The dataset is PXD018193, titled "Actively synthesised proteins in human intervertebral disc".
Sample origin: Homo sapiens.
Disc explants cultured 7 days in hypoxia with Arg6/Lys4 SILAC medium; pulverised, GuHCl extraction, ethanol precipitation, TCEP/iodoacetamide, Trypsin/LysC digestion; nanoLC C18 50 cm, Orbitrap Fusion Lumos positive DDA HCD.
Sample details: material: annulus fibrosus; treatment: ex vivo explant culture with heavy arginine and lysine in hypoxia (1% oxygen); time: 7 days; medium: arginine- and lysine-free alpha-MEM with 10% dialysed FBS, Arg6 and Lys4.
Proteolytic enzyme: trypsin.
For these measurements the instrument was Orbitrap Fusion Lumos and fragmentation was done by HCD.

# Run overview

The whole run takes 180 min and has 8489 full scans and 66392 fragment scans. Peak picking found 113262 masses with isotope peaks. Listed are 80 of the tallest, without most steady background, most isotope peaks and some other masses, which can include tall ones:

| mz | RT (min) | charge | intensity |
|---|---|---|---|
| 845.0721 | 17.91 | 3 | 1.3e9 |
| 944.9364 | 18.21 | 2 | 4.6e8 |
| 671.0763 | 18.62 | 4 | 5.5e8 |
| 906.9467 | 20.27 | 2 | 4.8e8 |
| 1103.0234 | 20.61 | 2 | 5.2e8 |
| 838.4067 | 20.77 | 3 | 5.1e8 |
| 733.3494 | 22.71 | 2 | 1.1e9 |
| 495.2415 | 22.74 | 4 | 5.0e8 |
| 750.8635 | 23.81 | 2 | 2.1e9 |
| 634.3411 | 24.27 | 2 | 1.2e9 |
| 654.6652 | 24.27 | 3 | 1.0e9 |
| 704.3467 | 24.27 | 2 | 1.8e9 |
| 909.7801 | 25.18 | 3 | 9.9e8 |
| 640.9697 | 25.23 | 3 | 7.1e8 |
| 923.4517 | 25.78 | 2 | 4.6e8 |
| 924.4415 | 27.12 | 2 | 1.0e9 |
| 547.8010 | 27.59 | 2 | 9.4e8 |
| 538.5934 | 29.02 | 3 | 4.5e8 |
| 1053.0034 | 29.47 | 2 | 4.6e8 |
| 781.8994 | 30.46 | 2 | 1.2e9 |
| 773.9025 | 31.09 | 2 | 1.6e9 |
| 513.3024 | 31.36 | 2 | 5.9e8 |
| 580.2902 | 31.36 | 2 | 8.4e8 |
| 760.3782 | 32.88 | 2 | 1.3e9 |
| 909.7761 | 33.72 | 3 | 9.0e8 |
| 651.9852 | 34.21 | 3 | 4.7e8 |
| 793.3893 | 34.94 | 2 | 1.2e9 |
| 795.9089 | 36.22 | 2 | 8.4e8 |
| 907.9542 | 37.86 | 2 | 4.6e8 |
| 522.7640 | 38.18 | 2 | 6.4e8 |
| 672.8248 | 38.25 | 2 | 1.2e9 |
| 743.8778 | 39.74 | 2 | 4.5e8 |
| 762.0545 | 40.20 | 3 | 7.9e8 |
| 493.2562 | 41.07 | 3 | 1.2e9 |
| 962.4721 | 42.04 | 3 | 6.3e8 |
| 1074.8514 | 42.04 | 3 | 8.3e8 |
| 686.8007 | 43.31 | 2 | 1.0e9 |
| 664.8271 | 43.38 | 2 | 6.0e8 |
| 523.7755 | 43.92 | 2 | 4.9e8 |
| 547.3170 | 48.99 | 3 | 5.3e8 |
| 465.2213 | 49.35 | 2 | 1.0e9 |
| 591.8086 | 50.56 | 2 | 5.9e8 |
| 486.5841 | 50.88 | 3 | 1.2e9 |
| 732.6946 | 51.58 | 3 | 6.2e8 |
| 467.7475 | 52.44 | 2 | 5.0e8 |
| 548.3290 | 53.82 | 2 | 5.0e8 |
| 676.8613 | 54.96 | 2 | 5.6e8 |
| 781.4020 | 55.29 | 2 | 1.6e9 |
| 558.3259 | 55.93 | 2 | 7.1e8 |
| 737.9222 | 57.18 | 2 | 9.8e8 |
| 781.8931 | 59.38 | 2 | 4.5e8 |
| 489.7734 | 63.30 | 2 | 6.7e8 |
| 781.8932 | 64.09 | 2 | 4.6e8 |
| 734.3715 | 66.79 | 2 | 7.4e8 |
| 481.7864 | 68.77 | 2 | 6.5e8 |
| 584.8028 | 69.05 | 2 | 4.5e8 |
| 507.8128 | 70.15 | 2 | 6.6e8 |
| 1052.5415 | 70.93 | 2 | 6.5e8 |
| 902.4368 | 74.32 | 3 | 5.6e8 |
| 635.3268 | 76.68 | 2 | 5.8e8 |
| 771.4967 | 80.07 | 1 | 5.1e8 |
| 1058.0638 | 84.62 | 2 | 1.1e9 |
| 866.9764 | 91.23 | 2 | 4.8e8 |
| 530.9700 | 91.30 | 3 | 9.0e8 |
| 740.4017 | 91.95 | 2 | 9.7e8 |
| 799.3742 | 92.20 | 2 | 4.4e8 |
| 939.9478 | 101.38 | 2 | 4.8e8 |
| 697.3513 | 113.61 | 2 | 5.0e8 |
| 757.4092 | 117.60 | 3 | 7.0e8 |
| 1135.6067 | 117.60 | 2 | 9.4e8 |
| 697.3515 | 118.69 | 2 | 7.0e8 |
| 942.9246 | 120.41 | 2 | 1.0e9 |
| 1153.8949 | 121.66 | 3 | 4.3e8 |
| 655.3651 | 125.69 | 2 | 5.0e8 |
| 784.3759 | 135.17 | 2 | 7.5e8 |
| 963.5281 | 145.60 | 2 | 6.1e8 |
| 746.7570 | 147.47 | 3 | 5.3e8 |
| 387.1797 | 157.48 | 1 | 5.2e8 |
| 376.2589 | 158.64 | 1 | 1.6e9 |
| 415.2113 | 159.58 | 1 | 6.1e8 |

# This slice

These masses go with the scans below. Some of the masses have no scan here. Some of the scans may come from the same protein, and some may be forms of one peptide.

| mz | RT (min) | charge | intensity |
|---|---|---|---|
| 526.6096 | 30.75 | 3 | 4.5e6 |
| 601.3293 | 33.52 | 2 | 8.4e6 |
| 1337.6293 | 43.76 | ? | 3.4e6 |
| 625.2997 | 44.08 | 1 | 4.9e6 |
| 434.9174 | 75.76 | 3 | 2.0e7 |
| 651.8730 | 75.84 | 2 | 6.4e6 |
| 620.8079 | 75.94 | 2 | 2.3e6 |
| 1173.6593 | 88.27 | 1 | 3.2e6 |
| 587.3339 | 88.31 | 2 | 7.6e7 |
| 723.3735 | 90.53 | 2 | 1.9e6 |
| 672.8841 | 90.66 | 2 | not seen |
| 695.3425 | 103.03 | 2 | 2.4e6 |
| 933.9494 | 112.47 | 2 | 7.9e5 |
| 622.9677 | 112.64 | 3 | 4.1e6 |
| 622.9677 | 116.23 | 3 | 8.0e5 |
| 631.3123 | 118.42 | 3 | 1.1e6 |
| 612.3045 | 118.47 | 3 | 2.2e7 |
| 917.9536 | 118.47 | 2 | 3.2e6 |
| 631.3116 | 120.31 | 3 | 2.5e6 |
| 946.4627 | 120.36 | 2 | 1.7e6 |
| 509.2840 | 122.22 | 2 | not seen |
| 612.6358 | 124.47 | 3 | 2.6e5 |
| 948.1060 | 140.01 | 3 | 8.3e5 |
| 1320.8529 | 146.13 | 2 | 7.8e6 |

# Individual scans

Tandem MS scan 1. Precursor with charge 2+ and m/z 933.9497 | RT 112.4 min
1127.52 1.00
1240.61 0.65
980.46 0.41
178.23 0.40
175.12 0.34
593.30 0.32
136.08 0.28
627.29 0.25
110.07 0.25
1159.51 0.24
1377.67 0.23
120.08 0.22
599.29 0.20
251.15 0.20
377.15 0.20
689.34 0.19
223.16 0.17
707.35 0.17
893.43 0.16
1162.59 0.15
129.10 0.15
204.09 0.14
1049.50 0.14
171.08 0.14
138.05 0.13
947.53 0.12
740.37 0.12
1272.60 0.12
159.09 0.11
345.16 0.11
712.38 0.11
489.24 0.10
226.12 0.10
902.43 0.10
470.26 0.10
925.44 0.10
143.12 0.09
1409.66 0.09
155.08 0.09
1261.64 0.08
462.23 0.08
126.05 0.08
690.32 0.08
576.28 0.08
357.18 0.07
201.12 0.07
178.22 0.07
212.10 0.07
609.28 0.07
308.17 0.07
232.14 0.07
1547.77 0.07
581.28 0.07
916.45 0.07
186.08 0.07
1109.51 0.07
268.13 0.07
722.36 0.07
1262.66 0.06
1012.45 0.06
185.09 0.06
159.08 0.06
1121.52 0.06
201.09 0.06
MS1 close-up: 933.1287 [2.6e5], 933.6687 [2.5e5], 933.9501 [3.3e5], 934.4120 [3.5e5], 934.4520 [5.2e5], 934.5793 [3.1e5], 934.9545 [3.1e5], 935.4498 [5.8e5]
Putative peptide: TW[Dioxidation]GLHLFSWNPSYAR
ID confidence: fairly confident
Fragment matches: 1127.52: y9, 1240.61: y10, 980.46: y8, 175.12: y1, 593.30: y5, 136.08: Imm-Y, 627.29: b5, 110.07: Imm-H, 1377.67: y11, 120.08: Imm-F, 599.29: a5, 251.15: internal LH, 377.15: b3, 689.34: y11 2+, 223.16: internal LH-CO, 707.35: y6, 893.43: y7, 740.37: b6, 159.09: Imm-W, 712.38: a6, 690.32: y6-NH3, 576.28: y5-NH3, 212.10: internal NP, 609.28: b5-H2O, 308.17: internal GLH, 1547.77: y13, 1109.51: y9-H2O, 722.36: b6-H2O, 185.09: internal PS

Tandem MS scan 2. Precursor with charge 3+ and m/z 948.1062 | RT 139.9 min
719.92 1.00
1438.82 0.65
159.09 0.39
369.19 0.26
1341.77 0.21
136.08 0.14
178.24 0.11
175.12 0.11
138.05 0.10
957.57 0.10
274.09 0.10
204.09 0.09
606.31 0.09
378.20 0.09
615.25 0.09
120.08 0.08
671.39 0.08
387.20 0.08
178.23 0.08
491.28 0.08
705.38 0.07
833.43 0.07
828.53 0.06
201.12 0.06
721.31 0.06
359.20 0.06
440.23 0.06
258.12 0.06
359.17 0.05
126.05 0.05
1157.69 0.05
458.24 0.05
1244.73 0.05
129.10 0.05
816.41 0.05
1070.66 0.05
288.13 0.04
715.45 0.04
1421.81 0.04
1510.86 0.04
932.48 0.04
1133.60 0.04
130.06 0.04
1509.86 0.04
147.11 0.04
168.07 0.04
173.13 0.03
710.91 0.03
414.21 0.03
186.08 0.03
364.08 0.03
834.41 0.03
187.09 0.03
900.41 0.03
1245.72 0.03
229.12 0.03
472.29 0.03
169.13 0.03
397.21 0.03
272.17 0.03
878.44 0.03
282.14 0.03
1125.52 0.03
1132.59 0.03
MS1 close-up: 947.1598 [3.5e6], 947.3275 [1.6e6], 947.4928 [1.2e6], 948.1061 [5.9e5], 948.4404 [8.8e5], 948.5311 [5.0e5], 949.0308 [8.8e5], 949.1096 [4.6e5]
Putative peptide: QGN[Deamidated]FNAWVAGSYGNDQWLQVDLGSSK
ID confidence: doubtful
Alternative assignments: QGNFN[Deamidated]AWVAGSYGNDQWLQVDLGSSK, doubtful; QGNFNAWVAGSYGN[Deamidated]DQWLQVDLGSSK, doubtful; Q[Deamidated]GNFNAWVAGSYGNDQWLQVDLGSSK, doubtful
Fragment matches for the leading candidate: 159.09: Imm-W, 136.08: Imm-Y, 606.31: y6, 378.20: y4, 615.25: b6-H2O, 120.08: Imm-F, 491.28: y5, 705.38: y7, 833.43: y8, 129.10: y1-H2O, 816.41: y8-NH3, 147.11: y1, 414.21: internal WVAG, 1132.59: y10

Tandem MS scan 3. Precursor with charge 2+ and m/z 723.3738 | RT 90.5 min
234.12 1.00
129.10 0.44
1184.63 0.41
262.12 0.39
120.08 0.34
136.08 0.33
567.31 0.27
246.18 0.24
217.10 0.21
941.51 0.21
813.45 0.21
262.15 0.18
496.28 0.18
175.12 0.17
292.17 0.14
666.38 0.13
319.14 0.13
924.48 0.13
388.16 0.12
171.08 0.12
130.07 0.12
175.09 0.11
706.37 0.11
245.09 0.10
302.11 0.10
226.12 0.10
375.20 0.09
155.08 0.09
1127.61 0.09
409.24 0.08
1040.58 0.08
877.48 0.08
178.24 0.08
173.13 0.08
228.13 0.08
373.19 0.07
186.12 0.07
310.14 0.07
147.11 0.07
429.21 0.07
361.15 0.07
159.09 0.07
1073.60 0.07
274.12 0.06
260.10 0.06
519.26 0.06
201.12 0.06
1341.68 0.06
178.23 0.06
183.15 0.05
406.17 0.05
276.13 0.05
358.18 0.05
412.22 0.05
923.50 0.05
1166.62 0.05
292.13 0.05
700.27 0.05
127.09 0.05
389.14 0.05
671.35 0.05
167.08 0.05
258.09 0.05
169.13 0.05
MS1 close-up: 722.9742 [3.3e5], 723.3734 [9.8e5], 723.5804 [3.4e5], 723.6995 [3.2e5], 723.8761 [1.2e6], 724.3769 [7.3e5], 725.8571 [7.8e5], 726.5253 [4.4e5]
Putative peptide: NFGSVQFVASYKV
ID confidence: confident
Fragment matches: 234.12: a2, 1184.63: y11, 262.12: b2, 120.08: Imm-F, 136.08: Imm-Y, 567.31: y5, 246.18: y2, 941.51: y8, 813.45: y7, 496.28: y4, 292.17: internal YK, 666.38: y6, 319.14: b3, 924.48: y8-NH3, 388.16: b4-H2O, 245.09: b2-NH3, 302.11: b3-NH3, 375.20: internal VQF, 1127.61: y10, 409.24: y3, 1040.58: y9, 228.13: internal VQ, 274.12: internal FGS-H2O, 406.17: b4, 276.13: internal QF, 923.50: y8-H2O, 1166.62: y11-H2O, 292.13: internal FGS, 389.14: b4-NH3

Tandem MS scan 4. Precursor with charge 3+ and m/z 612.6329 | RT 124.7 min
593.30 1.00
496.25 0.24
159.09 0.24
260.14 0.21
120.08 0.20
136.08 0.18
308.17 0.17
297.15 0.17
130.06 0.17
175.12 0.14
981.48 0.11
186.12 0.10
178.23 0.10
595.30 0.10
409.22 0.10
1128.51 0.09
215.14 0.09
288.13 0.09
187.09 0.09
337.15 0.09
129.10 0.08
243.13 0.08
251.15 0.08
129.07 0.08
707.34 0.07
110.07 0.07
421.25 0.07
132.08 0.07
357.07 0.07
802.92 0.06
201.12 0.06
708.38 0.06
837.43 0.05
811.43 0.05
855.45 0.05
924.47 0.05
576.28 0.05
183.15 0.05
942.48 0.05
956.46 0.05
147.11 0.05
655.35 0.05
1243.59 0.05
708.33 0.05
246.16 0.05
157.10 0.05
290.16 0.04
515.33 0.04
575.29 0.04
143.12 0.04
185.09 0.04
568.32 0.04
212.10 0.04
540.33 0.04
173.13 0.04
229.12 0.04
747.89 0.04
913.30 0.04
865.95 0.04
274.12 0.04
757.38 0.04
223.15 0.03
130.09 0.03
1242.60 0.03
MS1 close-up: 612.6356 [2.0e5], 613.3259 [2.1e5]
Putative peptide: TWGLHLFSWN[Deamidated]PSYAR
ID confidence: confident
Fragment matches: 593.30: y5, 496.25: y4, 159.09: Imm-W, 260.14: a2, 120.08: Imm-F, 136.08: Imm-Y, 308.17: internal GLH, 297.15: y5 2+, 175.12: y1, 595.30: b5, 409.22: y3, 1128.51: y9, 288.13: b2, 251.15: internal LH, 110.07: Imm-H, 421.25: internal GLHL, 708.38: b6, 837.43: b7-H2O, 855.45: b7, 924.47: b8-H2O, 576.28: y5-NH3, 942.48: b8, 1243.59: b10, 708.33: y6, 246.16: y2, 157.10: internal PS-CO, 575.29: y5-H2O, 185.09: internal PS, 274.12: internal SW, 223.15: internal LH-CO

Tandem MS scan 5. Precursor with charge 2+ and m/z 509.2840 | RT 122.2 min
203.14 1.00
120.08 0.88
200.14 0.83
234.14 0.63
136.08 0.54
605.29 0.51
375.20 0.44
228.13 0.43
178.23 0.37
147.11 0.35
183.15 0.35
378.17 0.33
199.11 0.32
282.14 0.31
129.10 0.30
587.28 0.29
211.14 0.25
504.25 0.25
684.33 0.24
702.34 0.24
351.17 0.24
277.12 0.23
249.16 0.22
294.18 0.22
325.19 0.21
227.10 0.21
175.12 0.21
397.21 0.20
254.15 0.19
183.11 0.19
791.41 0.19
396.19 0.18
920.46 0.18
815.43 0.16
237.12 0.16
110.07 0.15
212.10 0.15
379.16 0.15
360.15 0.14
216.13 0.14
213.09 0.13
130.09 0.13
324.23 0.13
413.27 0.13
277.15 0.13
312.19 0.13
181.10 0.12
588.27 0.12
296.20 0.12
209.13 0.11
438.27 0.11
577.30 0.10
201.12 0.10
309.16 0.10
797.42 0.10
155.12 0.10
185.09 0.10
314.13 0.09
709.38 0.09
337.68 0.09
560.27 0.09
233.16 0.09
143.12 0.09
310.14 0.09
Putative peptide: NLFETPILA
ID confidence: confident
Fragment matches: 203.14: y2, 120.08: Imm-F, 200.14: a2, 605.29: b5, 375.20: b3, 228.13: b2, 378.17: internal FET, 587.28: b5-H2O, 504.25: b4, 684.33: b6-H2O, 702.34: b6, 294.18: internal TPI-H2O, 815.43: b7, 360.15: internal FET-H2O, 324.23: internal PIL, 413.27: y4, 312.19: internal TPI, 577.30: a5, 797.42: b7-H2O

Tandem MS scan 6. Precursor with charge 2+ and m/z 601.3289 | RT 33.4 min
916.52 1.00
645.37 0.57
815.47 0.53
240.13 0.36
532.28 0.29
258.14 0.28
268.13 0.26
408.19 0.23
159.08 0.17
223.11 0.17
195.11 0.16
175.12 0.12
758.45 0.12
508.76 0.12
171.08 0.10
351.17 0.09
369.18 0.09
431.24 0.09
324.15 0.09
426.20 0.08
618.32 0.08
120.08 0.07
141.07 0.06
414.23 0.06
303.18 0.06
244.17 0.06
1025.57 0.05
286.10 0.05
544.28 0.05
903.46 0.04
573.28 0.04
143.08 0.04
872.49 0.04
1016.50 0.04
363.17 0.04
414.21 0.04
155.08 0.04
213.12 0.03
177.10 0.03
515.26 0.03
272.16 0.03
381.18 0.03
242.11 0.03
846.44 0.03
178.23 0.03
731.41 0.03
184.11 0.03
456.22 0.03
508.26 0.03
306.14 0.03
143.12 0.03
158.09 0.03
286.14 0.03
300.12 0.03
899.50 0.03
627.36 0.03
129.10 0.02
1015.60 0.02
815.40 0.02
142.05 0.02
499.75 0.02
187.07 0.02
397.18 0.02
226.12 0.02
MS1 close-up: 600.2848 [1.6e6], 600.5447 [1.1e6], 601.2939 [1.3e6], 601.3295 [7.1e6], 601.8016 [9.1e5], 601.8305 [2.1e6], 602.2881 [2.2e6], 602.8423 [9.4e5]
Putative peptide: [Carbamidomethyl]-EVTGIITQGAR
ID confidence: leaning
Alternative assignments: E[Carbamidomethyl]VTGIITQGAR, doubtful
Fragment matches for the leading candidate: 916.52: y9, 645.37: y6, 815.47: y8, 532.28: y5, 258.14: a2, 268.13: b2-H2O, 159.08: a1, 175.12: y1, 758.45: y7, 369.18: b3-H2O, 431.24: y4, 426.20: b4-H2O, 303.18: y3, 414.21: y4-NH3, 515.26: y5-NH3, 272.16: internal TGI, 158.09: y1-NH3, 286.14: b2, 899.50: y9-NH3, 627.36: y6-H2O, 187.07: b1

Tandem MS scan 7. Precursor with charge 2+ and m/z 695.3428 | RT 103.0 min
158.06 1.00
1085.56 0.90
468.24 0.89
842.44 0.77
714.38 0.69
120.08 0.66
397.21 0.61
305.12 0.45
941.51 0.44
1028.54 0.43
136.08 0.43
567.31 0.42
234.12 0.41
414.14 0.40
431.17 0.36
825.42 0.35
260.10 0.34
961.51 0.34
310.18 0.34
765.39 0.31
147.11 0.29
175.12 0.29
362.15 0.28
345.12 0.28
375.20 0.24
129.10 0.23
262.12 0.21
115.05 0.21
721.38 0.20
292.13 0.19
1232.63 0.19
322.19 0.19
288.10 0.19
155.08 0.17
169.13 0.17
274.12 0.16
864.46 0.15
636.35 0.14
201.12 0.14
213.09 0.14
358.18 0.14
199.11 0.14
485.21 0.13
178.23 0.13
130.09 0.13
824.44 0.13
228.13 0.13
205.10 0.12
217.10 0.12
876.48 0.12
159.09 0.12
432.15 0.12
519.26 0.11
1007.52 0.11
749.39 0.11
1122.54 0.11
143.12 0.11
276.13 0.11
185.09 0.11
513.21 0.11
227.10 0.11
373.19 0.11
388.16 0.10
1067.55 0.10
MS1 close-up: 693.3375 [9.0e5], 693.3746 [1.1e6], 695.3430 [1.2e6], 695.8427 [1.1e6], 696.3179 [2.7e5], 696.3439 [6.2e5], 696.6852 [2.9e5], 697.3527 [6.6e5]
Putative peptide: [Carbamyl]-NFGSVQFVASYK
ID confidence: leaning
Fragment matches: 158.06: b1, 1085.56: y10, 468.24: y4, 842.44: y7, 714.38: y6, 120.08: Imm-F, 397.21: y3, 305.12: b2, 941.51: y8, 1028.54: y9, 136.08: Imm-Y, 567.31: y5, 431.17: b4-H2O, 825.42: y7-NH3, 310.18: y2, 147.11: y1, 362.15: b3, 345.12: b3-NH3, 375.20: internal VQF, 129.10: y1-H2O, 292.13: internal FGS, 1232.63: y11, 288.10: b2-NH3, 274.12: internal FGS-H2O, 130.09: y1-NH3, 824.44: y7-H2O, 228.13: internal VQ, 205.10: internal FG, 432.15: b4-NH3, 276.13: internal QF, 1067.55: y10-H2O

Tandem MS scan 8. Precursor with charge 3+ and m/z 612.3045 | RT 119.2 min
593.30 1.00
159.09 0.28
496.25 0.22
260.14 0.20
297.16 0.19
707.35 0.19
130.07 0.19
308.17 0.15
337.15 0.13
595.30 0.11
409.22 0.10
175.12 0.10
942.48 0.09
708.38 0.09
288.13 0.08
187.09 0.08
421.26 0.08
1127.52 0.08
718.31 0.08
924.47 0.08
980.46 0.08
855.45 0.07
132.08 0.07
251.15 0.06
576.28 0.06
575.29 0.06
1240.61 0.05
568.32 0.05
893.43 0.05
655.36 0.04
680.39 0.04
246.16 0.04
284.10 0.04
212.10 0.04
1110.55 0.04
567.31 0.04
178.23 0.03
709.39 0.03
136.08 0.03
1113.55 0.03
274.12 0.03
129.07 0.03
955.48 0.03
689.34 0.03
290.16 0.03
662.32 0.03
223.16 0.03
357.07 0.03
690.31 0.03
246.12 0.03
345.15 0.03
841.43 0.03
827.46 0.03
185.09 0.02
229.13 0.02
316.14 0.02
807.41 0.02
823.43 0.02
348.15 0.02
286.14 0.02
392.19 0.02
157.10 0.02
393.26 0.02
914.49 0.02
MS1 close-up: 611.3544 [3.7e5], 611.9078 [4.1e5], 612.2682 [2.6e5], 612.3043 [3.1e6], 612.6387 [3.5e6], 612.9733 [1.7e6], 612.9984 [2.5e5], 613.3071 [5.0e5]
Relative to scan 4, this peptide measures about 0.99 Da lighter. The peaks in common include that scan's b7, b8, y1, y2, y3, y4, y5 and y5 2+. Shifted by that mass: that scan's y6 to 707.35, y9 to 1127.52.
Putative peptide: TWGLHLFSWNPSYAR
ID confidence: confident
Fragment matches: 593.30: y5, 159.09: Imm-W, 496.25: y4, 260.14: a2, 297.16: y5 2+, 707.35: y6, 308.17: internal GLH, 595.30: b5, 409.22: y3, 175.12: y1, 942.48: b8, 708.38: b6, 288.13: b2, 421.26: internal GLHL, 1127.52: y9, 924.47: b8-H2O, 980.46: y8, 855.45: b7, 251.15: internal LH, 576.28: y5-NH3, 575.29: y5-H2O, 1240.61: y10, 893.43: y7, 680.39: a6, 246.16: y2, 212.10: internal NP, 1110.55: b9-H2O, 567.31: a5, 136.08: Imm-Y, 274.12: internal SW, 689.34: y11 2+, 223.16: internal LH-CO, 246.12: internal SW-CO, 345.15: b3, 827.46: a7, 185.09: internal PS, 229.13: y2-NH3, 348.15: internal PSY, 392.19: y3-NH3, 157.10: internal PS-CO, 914.49: a8

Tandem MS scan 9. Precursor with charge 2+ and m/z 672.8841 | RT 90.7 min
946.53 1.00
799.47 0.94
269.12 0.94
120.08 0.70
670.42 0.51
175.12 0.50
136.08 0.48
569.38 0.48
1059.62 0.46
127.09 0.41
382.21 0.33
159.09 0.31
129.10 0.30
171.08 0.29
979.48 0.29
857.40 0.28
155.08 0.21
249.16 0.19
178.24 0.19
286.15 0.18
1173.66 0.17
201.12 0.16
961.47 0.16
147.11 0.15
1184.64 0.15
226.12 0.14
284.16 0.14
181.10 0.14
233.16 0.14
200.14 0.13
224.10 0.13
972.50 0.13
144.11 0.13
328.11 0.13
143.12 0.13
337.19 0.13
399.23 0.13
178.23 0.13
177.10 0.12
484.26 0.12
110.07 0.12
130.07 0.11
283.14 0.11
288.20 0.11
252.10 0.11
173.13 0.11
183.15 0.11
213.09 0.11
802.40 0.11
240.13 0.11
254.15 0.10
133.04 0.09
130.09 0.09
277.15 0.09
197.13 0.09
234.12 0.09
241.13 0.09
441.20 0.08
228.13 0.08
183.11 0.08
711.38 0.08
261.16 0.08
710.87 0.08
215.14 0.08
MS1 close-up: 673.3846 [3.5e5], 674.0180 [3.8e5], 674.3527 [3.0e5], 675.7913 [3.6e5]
Putative peptide: [Carbamyl]-KNLFETPILAR
ID confidence: fairly confident
Fragment matches: 946.53: y8, 799.47: y7, 269.12: b2-NH3, 120.08: Imm-F, 670.42: y6, 175.12: y1, 569.38: y5, 1059.62: y9, 382.21: b3-NH3, 286.15: b2, 1173.66: y10, 233.16: internal LF-CO, 200.14: internal NL-CO, 144.11: a1, 399.23: b3, 228.13: internal NL, 261.16: internal LF

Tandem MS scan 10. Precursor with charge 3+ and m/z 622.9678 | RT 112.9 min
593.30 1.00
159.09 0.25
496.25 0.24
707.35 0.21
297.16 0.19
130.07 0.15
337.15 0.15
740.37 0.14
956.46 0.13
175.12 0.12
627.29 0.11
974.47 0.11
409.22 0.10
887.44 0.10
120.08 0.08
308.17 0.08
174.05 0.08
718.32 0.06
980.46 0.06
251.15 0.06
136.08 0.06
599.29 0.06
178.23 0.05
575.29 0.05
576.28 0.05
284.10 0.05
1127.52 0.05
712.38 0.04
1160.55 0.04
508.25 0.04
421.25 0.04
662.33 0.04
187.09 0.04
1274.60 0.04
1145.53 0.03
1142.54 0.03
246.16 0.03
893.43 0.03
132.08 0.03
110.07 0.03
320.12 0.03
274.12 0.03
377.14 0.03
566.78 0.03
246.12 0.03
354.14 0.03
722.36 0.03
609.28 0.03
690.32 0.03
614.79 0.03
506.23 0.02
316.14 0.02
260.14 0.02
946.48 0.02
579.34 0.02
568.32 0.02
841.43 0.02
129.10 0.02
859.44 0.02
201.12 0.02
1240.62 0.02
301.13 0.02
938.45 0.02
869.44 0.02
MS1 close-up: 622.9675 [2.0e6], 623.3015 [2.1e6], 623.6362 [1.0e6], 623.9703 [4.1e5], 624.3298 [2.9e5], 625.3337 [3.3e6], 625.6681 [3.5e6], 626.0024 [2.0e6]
The same neutral mass as scan 1, at another charge. Recurring here: that scan's b6, y1, y5, y6, y7, y8, y9 and y10.
Putative peptide: TW[Dioxidation]GLHLFSWNPSYAR
ID confidence: fairly confident
Fragment matches: 593.30: y5, 159.09: Imm-W, 496.25: y4, 707.35: y6, 297.16: y5 2+, 740.37: b6, 956.46: b8-H2O, 175.12: y1, 627.29: b5, 974.47: b8, 409.22: y3, 887.44: b7, 120.08: Imm-F, 308.17: internal GLH, 980.46: y8, 251.15: internal LH, 136.08: Imm-Y, 599.29: a5, 575.29: y5-H2O, 576.28: y5-NH3, 1127.52: y9, 712.38: a6, 1160.55: b9, 421.25: internal GLHL, 1274.60: b10, 1142.54: b9-H2O, 246.16: y2, 893.43: y7, 110.07: Imm-H, 320.12: b2, 274.12: internal SW, 377.14: b3, 246.12: internal SW-CO, 722.36: b6-H2O, 609.28: b5-H2O, 690.32: y6-NH3, 946.48: a8, 859.44: a7, 1240.62: y10, 301.13: internal WN, 869.44: b7-H2O

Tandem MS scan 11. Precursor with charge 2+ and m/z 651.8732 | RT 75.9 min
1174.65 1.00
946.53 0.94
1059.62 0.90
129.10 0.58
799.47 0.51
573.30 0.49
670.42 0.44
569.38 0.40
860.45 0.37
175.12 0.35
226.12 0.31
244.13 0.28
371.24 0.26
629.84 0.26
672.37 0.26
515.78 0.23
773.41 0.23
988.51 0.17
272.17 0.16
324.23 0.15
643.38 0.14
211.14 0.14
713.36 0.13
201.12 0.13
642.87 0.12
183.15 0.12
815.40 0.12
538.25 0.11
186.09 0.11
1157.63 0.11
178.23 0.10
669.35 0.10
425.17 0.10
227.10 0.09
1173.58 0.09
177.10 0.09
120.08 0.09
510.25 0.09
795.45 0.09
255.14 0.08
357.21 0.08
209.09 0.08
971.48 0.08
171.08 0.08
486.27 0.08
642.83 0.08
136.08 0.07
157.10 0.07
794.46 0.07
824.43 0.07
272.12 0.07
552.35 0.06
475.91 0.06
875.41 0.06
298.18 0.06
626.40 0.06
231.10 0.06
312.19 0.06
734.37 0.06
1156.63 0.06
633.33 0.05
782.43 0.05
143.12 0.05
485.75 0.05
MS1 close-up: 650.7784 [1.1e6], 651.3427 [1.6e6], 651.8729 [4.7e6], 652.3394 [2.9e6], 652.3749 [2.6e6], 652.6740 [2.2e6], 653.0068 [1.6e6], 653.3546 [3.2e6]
Against scan 9, the neutral mass is about 42.02 Da lighter. The peaks in common include scan 9's y1, y5, y6, y7, y8 and y9. Moved by the same mass: scan 9's b2 to 244.13, b3 to 357.21.
Putative peptide: KN[Deamidated]LFETPILAR
ID confidence: confident
Fragment matches: 1174.65: y10, 946.53: y8, 1059.62: y9, 799.47: y7, 670.42: y6, 569.38: y5, 175.12: y1, 226.12: b2-H2O, 244.13: b2, 324.23: internal PIL, 643.38: precursor-H2O 2+ isotope, 211.14: internal PI, 642.87: precursor-H2O 2+, 183.15: internal PI-CO, 1157.63: y10-NH3, 227.10: b2-NH3, 120.08: Imm-F, 357.21: b3, 486.27: b4-H2O, 552.35: y5-NH3, 231.10: internal ET, 312.19: internal TPI, 734.37: b6, 1156.63: y10-H2O, 633.33: b5

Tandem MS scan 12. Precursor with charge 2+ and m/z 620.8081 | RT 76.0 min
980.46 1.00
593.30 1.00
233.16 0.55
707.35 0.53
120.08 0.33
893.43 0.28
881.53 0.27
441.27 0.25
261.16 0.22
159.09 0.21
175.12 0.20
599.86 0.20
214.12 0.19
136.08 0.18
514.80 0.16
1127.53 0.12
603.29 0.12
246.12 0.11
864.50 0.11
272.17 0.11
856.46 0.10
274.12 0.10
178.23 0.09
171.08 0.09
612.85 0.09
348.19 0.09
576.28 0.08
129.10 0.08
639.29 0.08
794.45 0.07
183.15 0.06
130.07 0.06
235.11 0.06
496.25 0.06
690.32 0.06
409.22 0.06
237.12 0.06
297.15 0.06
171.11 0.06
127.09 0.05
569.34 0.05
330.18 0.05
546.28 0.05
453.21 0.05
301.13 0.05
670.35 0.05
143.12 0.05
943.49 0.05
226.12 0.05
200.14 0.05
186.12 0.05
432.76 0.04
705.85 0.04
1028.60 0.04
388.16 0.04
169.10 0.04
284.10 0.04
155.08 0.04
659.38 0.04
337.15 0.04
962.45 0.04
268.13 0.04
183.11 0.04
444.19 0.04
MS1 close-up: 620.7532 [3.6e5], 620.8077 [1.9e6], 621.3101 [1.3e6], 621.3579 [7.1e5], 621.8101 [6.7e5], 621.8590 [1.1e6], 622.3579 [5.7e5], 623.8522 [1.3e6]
Compared with scan 8, this peptide measures about 594.29 Da lighter. Recurring here: that scan's y3, y4, y5, y5 2+, y6, y7, y8 and y9. Moved by the same mass: that scan's b7 to 261.16 (b2 here), b8 to 348.19 (b3 here).
Putative peptide: LFSWNPSYAR
ID confidence: confident
Fragment matches: 980.46: y8, 593.30: y5, 233.16: a2, 707.35: y6, 120.08: Imm-F, 893.43: y7, 261.16: b2, 159.09: Imm-W, 175.12: y1, 136.08: Imm-Y, 1127.53: y9, 246.12: internal SW-CO, 274.12: internal SW, 348.19: b3, 576.28: y5-NH3, 235.11: internal FS, 496.25: y4, 690.32: y6-NH3, 409.22: y3, 297.15: y5 2+, 330.18: b3-H2O, 301.13: internal WN, 388.16: internal SWN, 962.45: y8-H2O

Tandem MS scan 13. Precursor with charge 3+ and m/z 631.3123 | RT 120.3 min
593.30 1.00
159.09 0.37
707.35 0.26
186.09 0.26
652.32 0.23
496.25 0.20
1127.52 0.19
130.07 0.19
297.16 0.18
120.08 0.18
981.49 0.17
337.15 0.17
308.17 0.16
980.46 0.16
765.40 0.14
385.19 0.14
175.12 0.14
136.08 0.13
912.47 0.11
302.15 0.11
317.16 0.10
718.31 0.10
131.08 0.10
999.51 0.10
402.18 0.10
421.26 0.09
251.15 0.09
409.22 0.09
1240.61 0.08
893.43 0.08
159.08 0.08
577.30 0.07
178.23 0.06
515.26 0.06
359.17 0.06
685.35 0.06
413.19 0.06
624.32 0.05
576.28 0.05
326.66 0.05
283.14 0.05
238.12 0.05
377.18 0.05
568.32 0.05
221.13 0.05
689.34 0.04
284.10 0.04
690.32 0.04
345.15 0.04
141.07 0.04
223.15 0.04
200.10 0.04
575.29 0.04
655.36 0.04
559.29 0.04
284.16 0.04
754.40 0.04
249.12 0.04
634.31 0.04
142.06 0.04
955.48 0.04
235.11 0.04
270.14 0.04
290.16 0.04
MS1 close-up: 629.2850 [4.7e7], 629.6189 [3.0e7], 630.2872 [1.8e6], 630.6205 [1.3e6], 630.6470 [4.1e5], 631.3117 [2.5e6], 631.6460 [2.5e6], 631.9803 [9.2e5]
Relative to scan 8, the neutral mass is about 57.02 Da heavier. The peaks in common include scan 8's y5, y5 2+, y6, y7, y8, y9, y10 and y11 2+. Moved by the same mass: that scan's b2 to 345.15, b3 to 402.18, b5 to 652.32, b6 to 765.40, b7 to 912.47.
Putative peptide: [Carbamidomethyl]-TWGLHLFSWNPSYAR
ID confidence: fairly confident
Fragment matches: 593.30: y5, 159.09: Imm-W, 707.35: y6, 652.32: b5, 496.25: y4, 1127.52: y9, 297.16: y5 2+, 120.08: Imm-F, 981.49: b8-H2O, 308.17: internal GLH, 980.46: y8, 765.40: b6, 175.12: y1, 136.08: Imm-Y, 912.47: b7, 317.16: a2, 131.08: a1, 999.51: b8, 402.18: b3, 421.26: internal GLHL, 251.15: internal LH, 409.22: y3, 1240.61: y10, 893.43: y7, 159.08: b1, 515.26: b4, 624.32: a5, 576.28: y5-NH3, 326.66: b5 2+, 689.34: y11 2+, 690.32: y6-NH3, 345.15: b2, 223.15: internal LH-CO, 575.29: y5-H2O, 634.31: b5-H2O, 235.11: internal FS

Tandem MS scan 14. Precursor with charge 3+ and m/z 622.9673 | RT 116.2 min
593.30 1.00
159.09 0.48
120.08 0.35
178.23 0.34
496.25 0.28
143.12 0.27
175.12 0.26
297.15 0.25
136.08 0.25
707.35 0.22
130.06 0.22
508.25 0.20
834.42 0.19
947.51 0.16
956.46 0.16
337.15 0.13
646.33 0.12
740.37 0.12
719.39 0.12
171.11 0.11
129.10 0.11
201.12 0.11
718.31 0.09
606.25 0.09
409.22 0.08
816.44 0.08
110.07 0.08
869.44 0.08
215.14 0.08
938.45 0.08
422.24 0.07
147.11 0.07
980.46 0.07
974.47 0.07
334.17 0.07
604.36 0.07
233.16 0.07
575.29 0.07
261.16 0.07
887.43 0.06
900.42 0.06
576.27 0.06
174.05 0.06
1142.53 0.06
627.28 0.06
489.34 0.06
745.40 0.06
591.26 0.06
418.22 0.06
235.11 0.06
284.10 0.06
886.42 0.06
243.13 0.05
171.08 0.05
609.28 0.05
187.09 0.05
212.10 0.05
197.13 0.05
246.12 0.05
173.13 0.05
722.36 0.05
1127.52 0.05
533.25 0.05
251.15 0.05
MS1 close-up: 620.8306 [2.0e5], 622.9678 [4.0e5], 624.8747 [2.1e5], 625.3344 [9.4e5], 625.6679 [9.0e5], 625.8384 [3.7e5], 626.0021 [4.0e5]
The same precursor as scan 10, but 3 min later. The peaks in common include scan 10's y1, y3, y4, y5, y5 2+, y6, y8 and y9.
Putative peptide: TW[Dioxidation]GLHLFSWNPSYAR
ID confidence: fairly confident
Fragment matches: 593.30: y5, 159.09: Imm-W, 120.08: Imm-F, 496.25: y4, 143.12: internal GL-CO, 175.12: y1, 297.15: y5 2+, 136.08: Imm-Y, 707.35: y6, 956.46: b8-H2O, 740.37: b6, 171.11: internal GL, 409.22: y3, 110.07: Imm-H, 869.44: b7-H2O, 980.46: y8, 974.47: b8, 233.16: internal LF-CO, 575.29: y5-H2O, 261.16: internal LF, 887.43: b7, 576.27: y5-NH3, 1142.53: b9-H2O, 627.28: b5, 235.11: internal FS, 609.28: b5-H2O, 212.10: internal NP, 722.36: b6-H2O, 1127.52: y9, 251.15: internal LH

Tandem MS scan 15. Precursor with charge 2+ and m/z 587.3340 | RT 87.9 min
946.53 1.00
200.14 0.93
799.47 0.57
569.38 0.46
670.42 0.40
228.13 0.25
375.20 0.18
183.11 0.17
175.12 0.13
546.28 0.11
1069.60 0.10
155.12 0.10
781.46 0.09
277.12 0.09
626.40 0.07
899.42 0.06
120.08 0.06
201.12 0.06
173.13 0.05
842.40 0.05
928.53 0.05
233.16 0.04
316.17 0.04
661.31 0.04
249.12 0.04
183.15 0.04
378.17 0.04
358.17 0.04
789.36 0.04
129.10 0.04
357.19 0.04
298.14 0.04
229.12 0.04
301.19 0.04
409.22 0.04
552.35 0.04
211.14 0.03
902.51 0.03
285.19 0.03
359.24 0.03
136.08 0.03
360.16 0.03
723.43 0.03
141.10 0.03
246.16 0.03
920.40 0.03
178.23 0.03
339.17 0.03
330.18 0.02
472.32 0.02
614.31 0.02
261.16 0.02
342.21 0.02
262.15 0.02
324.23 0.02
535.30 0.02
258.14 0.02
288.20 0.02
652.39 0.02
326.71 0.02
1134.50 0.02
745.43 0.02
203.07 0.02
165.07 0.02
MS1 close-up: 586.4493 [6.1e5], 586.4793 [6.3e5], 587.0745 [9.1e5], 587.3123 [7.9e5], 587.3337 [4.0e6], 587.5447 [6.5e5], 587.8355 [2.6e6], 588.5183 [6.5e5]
Against scan 5, the neutral mass is about 156.10 Da heavier. Shared peaks include scan 5's b2 and b3. Moved by the same mass: that scan's y2 to 359.24 (y3 here), y4 to 569.38 (y5 here).
Putative peptide: NLFETPILAR
ID confidence: confident
Fragment matches: 946.53: y8, 200.14: a2, 799.47: y7, 569.38: y5, 670.42: y6, 228.13: b2, 375.20: b3, 175.12: y1, 781.46: y7-H2O, 277.12: internal FE, 120.08: Imm-F, 233.16: internal LF-CO, 249.12: internal FE-CO, 183.15: internal PI-CO, 378.17: internal FET, 358.17: b3-NH3, 357.19: b3-H2O, 552.35: y5-NH3, 211.14: internal PI, 285.19: y5 2+, 359.24: y3, 360.16: internal FET-H2O, 246.16: y2, 472.32: y4, 261.16: internal LF, 342.21: y3-NH3, 324.23: internal PIL, 326.71: y6-H2O 2+

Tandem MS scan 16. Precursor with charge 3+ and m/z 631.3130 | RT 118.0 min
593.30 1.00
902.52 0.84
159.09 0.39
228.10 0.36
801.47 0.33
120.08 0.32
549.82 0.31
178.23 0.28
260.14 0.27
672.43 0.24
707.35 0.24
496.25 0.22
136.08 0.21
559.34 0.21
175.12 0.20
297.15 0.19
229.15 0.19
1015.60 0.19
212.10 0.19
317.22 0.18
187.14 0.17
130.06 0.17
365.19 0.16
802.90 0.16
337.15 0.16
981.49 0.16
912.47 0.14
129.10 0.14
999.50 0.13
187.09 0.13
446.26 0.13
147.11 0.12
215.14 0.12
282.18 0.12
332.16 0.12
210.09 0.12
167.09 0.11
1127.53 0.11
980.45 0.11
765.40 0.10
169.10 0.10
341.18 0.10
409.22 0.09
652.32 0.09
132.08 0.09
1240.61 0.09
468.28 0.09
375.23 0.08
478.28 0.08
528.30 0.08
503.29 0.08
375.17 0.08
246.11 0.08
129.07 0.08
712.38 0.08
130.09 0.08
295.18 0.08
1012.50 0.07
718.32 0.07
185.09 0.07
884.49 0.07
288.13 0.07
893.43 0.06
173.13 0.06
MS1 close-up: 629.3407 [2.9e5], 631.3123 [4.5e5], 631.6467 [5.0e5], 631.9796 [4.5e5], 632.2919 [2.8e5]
The same precursor as scan 13, but 2 min earlier. A modification may sit on another residue here, which would move the fragments between the two sites. Shared peaks include that scan's y4, y5, y5 2+, y6, y7, y8, y9 and y10.
Putative peptide: TWGLH[Carbamidomethyl]LFSWNPSYAR
ID confidence: leaning
Fragment matches: 593.30: y5, 159.09: Imm-W, 120.08: Imm-F, 260.14: a2, 707.35: y6, 496.25: y4, 136.08: Imm-Y, 175.12: y1, 297.15: y5 2+, 365.19: internal GLH[Carbamidomethyl], 802.90: y13 2+, 981.49: b8-H2O, 912.47: b7, 999.50: b8, 1127.53: y9, 980.45: y8, 765.40: b6, 409.22: y3, 652.32: b5, 1240.61: y10, 478.28: internal GLH[Carbamidomethyl]L, 288.13: b2, 893.43: y7

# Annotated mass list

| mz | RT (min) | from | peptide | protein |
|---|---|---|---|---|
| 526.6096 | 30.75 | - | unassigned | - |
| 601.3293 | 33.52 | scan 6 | [Carbamidomethyl]-EVTGIITQGAR (site uncertain) | MFGE8 |
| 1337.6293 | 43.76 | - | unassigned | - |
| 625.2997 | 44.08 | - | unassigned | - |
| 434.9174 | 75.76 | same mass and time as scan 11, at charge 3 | KN[Deamidated]LFETPILAR | MFGE8 |
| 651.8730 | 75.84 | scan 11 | KN[Deamidated]LFETPILAR | MFGE8 |
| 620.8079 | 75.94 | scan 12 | LFSWNPSYAR | MFGE8 |
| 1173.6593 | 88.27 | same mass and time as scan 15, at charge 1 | NLFETPILAR | MFGE8 |
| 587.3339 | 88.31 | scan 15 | NLFETPILAR | MFGE8 |
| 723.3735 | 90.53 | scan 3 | NFGSVQFVASYKV | MFGE8 |
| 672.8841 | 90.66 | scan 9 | [Carbamyl]-KNLFETPILAR | MFGE8 |
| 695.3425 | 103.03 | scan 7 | [Carbamyl]-NFGSVQFVASYK (uncertain) | MFGE8, if the peptide is right |
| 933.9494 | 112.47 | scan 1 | TW[Dioxidation]GLHLFSWNPSYAR | MFGE8 |
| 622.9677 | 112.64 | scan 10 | TW[Dioxidation]GLHLFSWNPSYAR | MFGE8 |
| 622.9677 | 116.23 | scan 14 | TW[Dioxidation]GLHLFSWNPSYAR | MFGE8 |
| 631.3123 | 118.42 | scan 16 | TWGLH[Carbamidomethyl]LFSWNPSYAR (uncertain) | MFGE8, if the peptide is right |
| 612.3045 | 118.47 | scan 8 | TWGLHLFSWNPSYAR | MFGE8 |
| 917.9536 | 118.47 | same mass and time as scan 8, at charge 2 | TWGLHLFSWNPSYAR | MFGE8 |
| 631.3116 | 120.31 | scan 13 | [Carbamidomethyl]-TWGLHLFSWNPSYAR | MFGE8 |
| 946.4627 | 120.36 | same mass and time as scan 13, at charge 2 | [Carbamidomethyl]-TWGLHLFSWNPSYAR | MFGE8 |
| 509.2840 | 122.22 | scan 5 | NLFETPILA | MFGE8 |
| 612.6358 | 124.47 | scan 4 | TWGLHLFSWN[Deamidated]PSYAR | MFGE8 |
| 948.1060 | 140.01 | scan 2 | QGN[Deamidated]FNAWVAGSYGNDQWLQVDLGSSK (only a guess) | MFGE8, if the peptide is right |
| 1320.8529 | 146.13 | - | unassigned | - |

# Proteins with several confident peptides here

- Scans 1, 3, 4, 5, 6, 8, 9, 10, 11, 12, 13, 14 and 15: 7 peptides of Lactadherin (MFGE8, Q08431). These scans cover residues 254-268, 298-321 and 355-365 of its 387 residues. Scans 2, 7 and 16 may belong here too.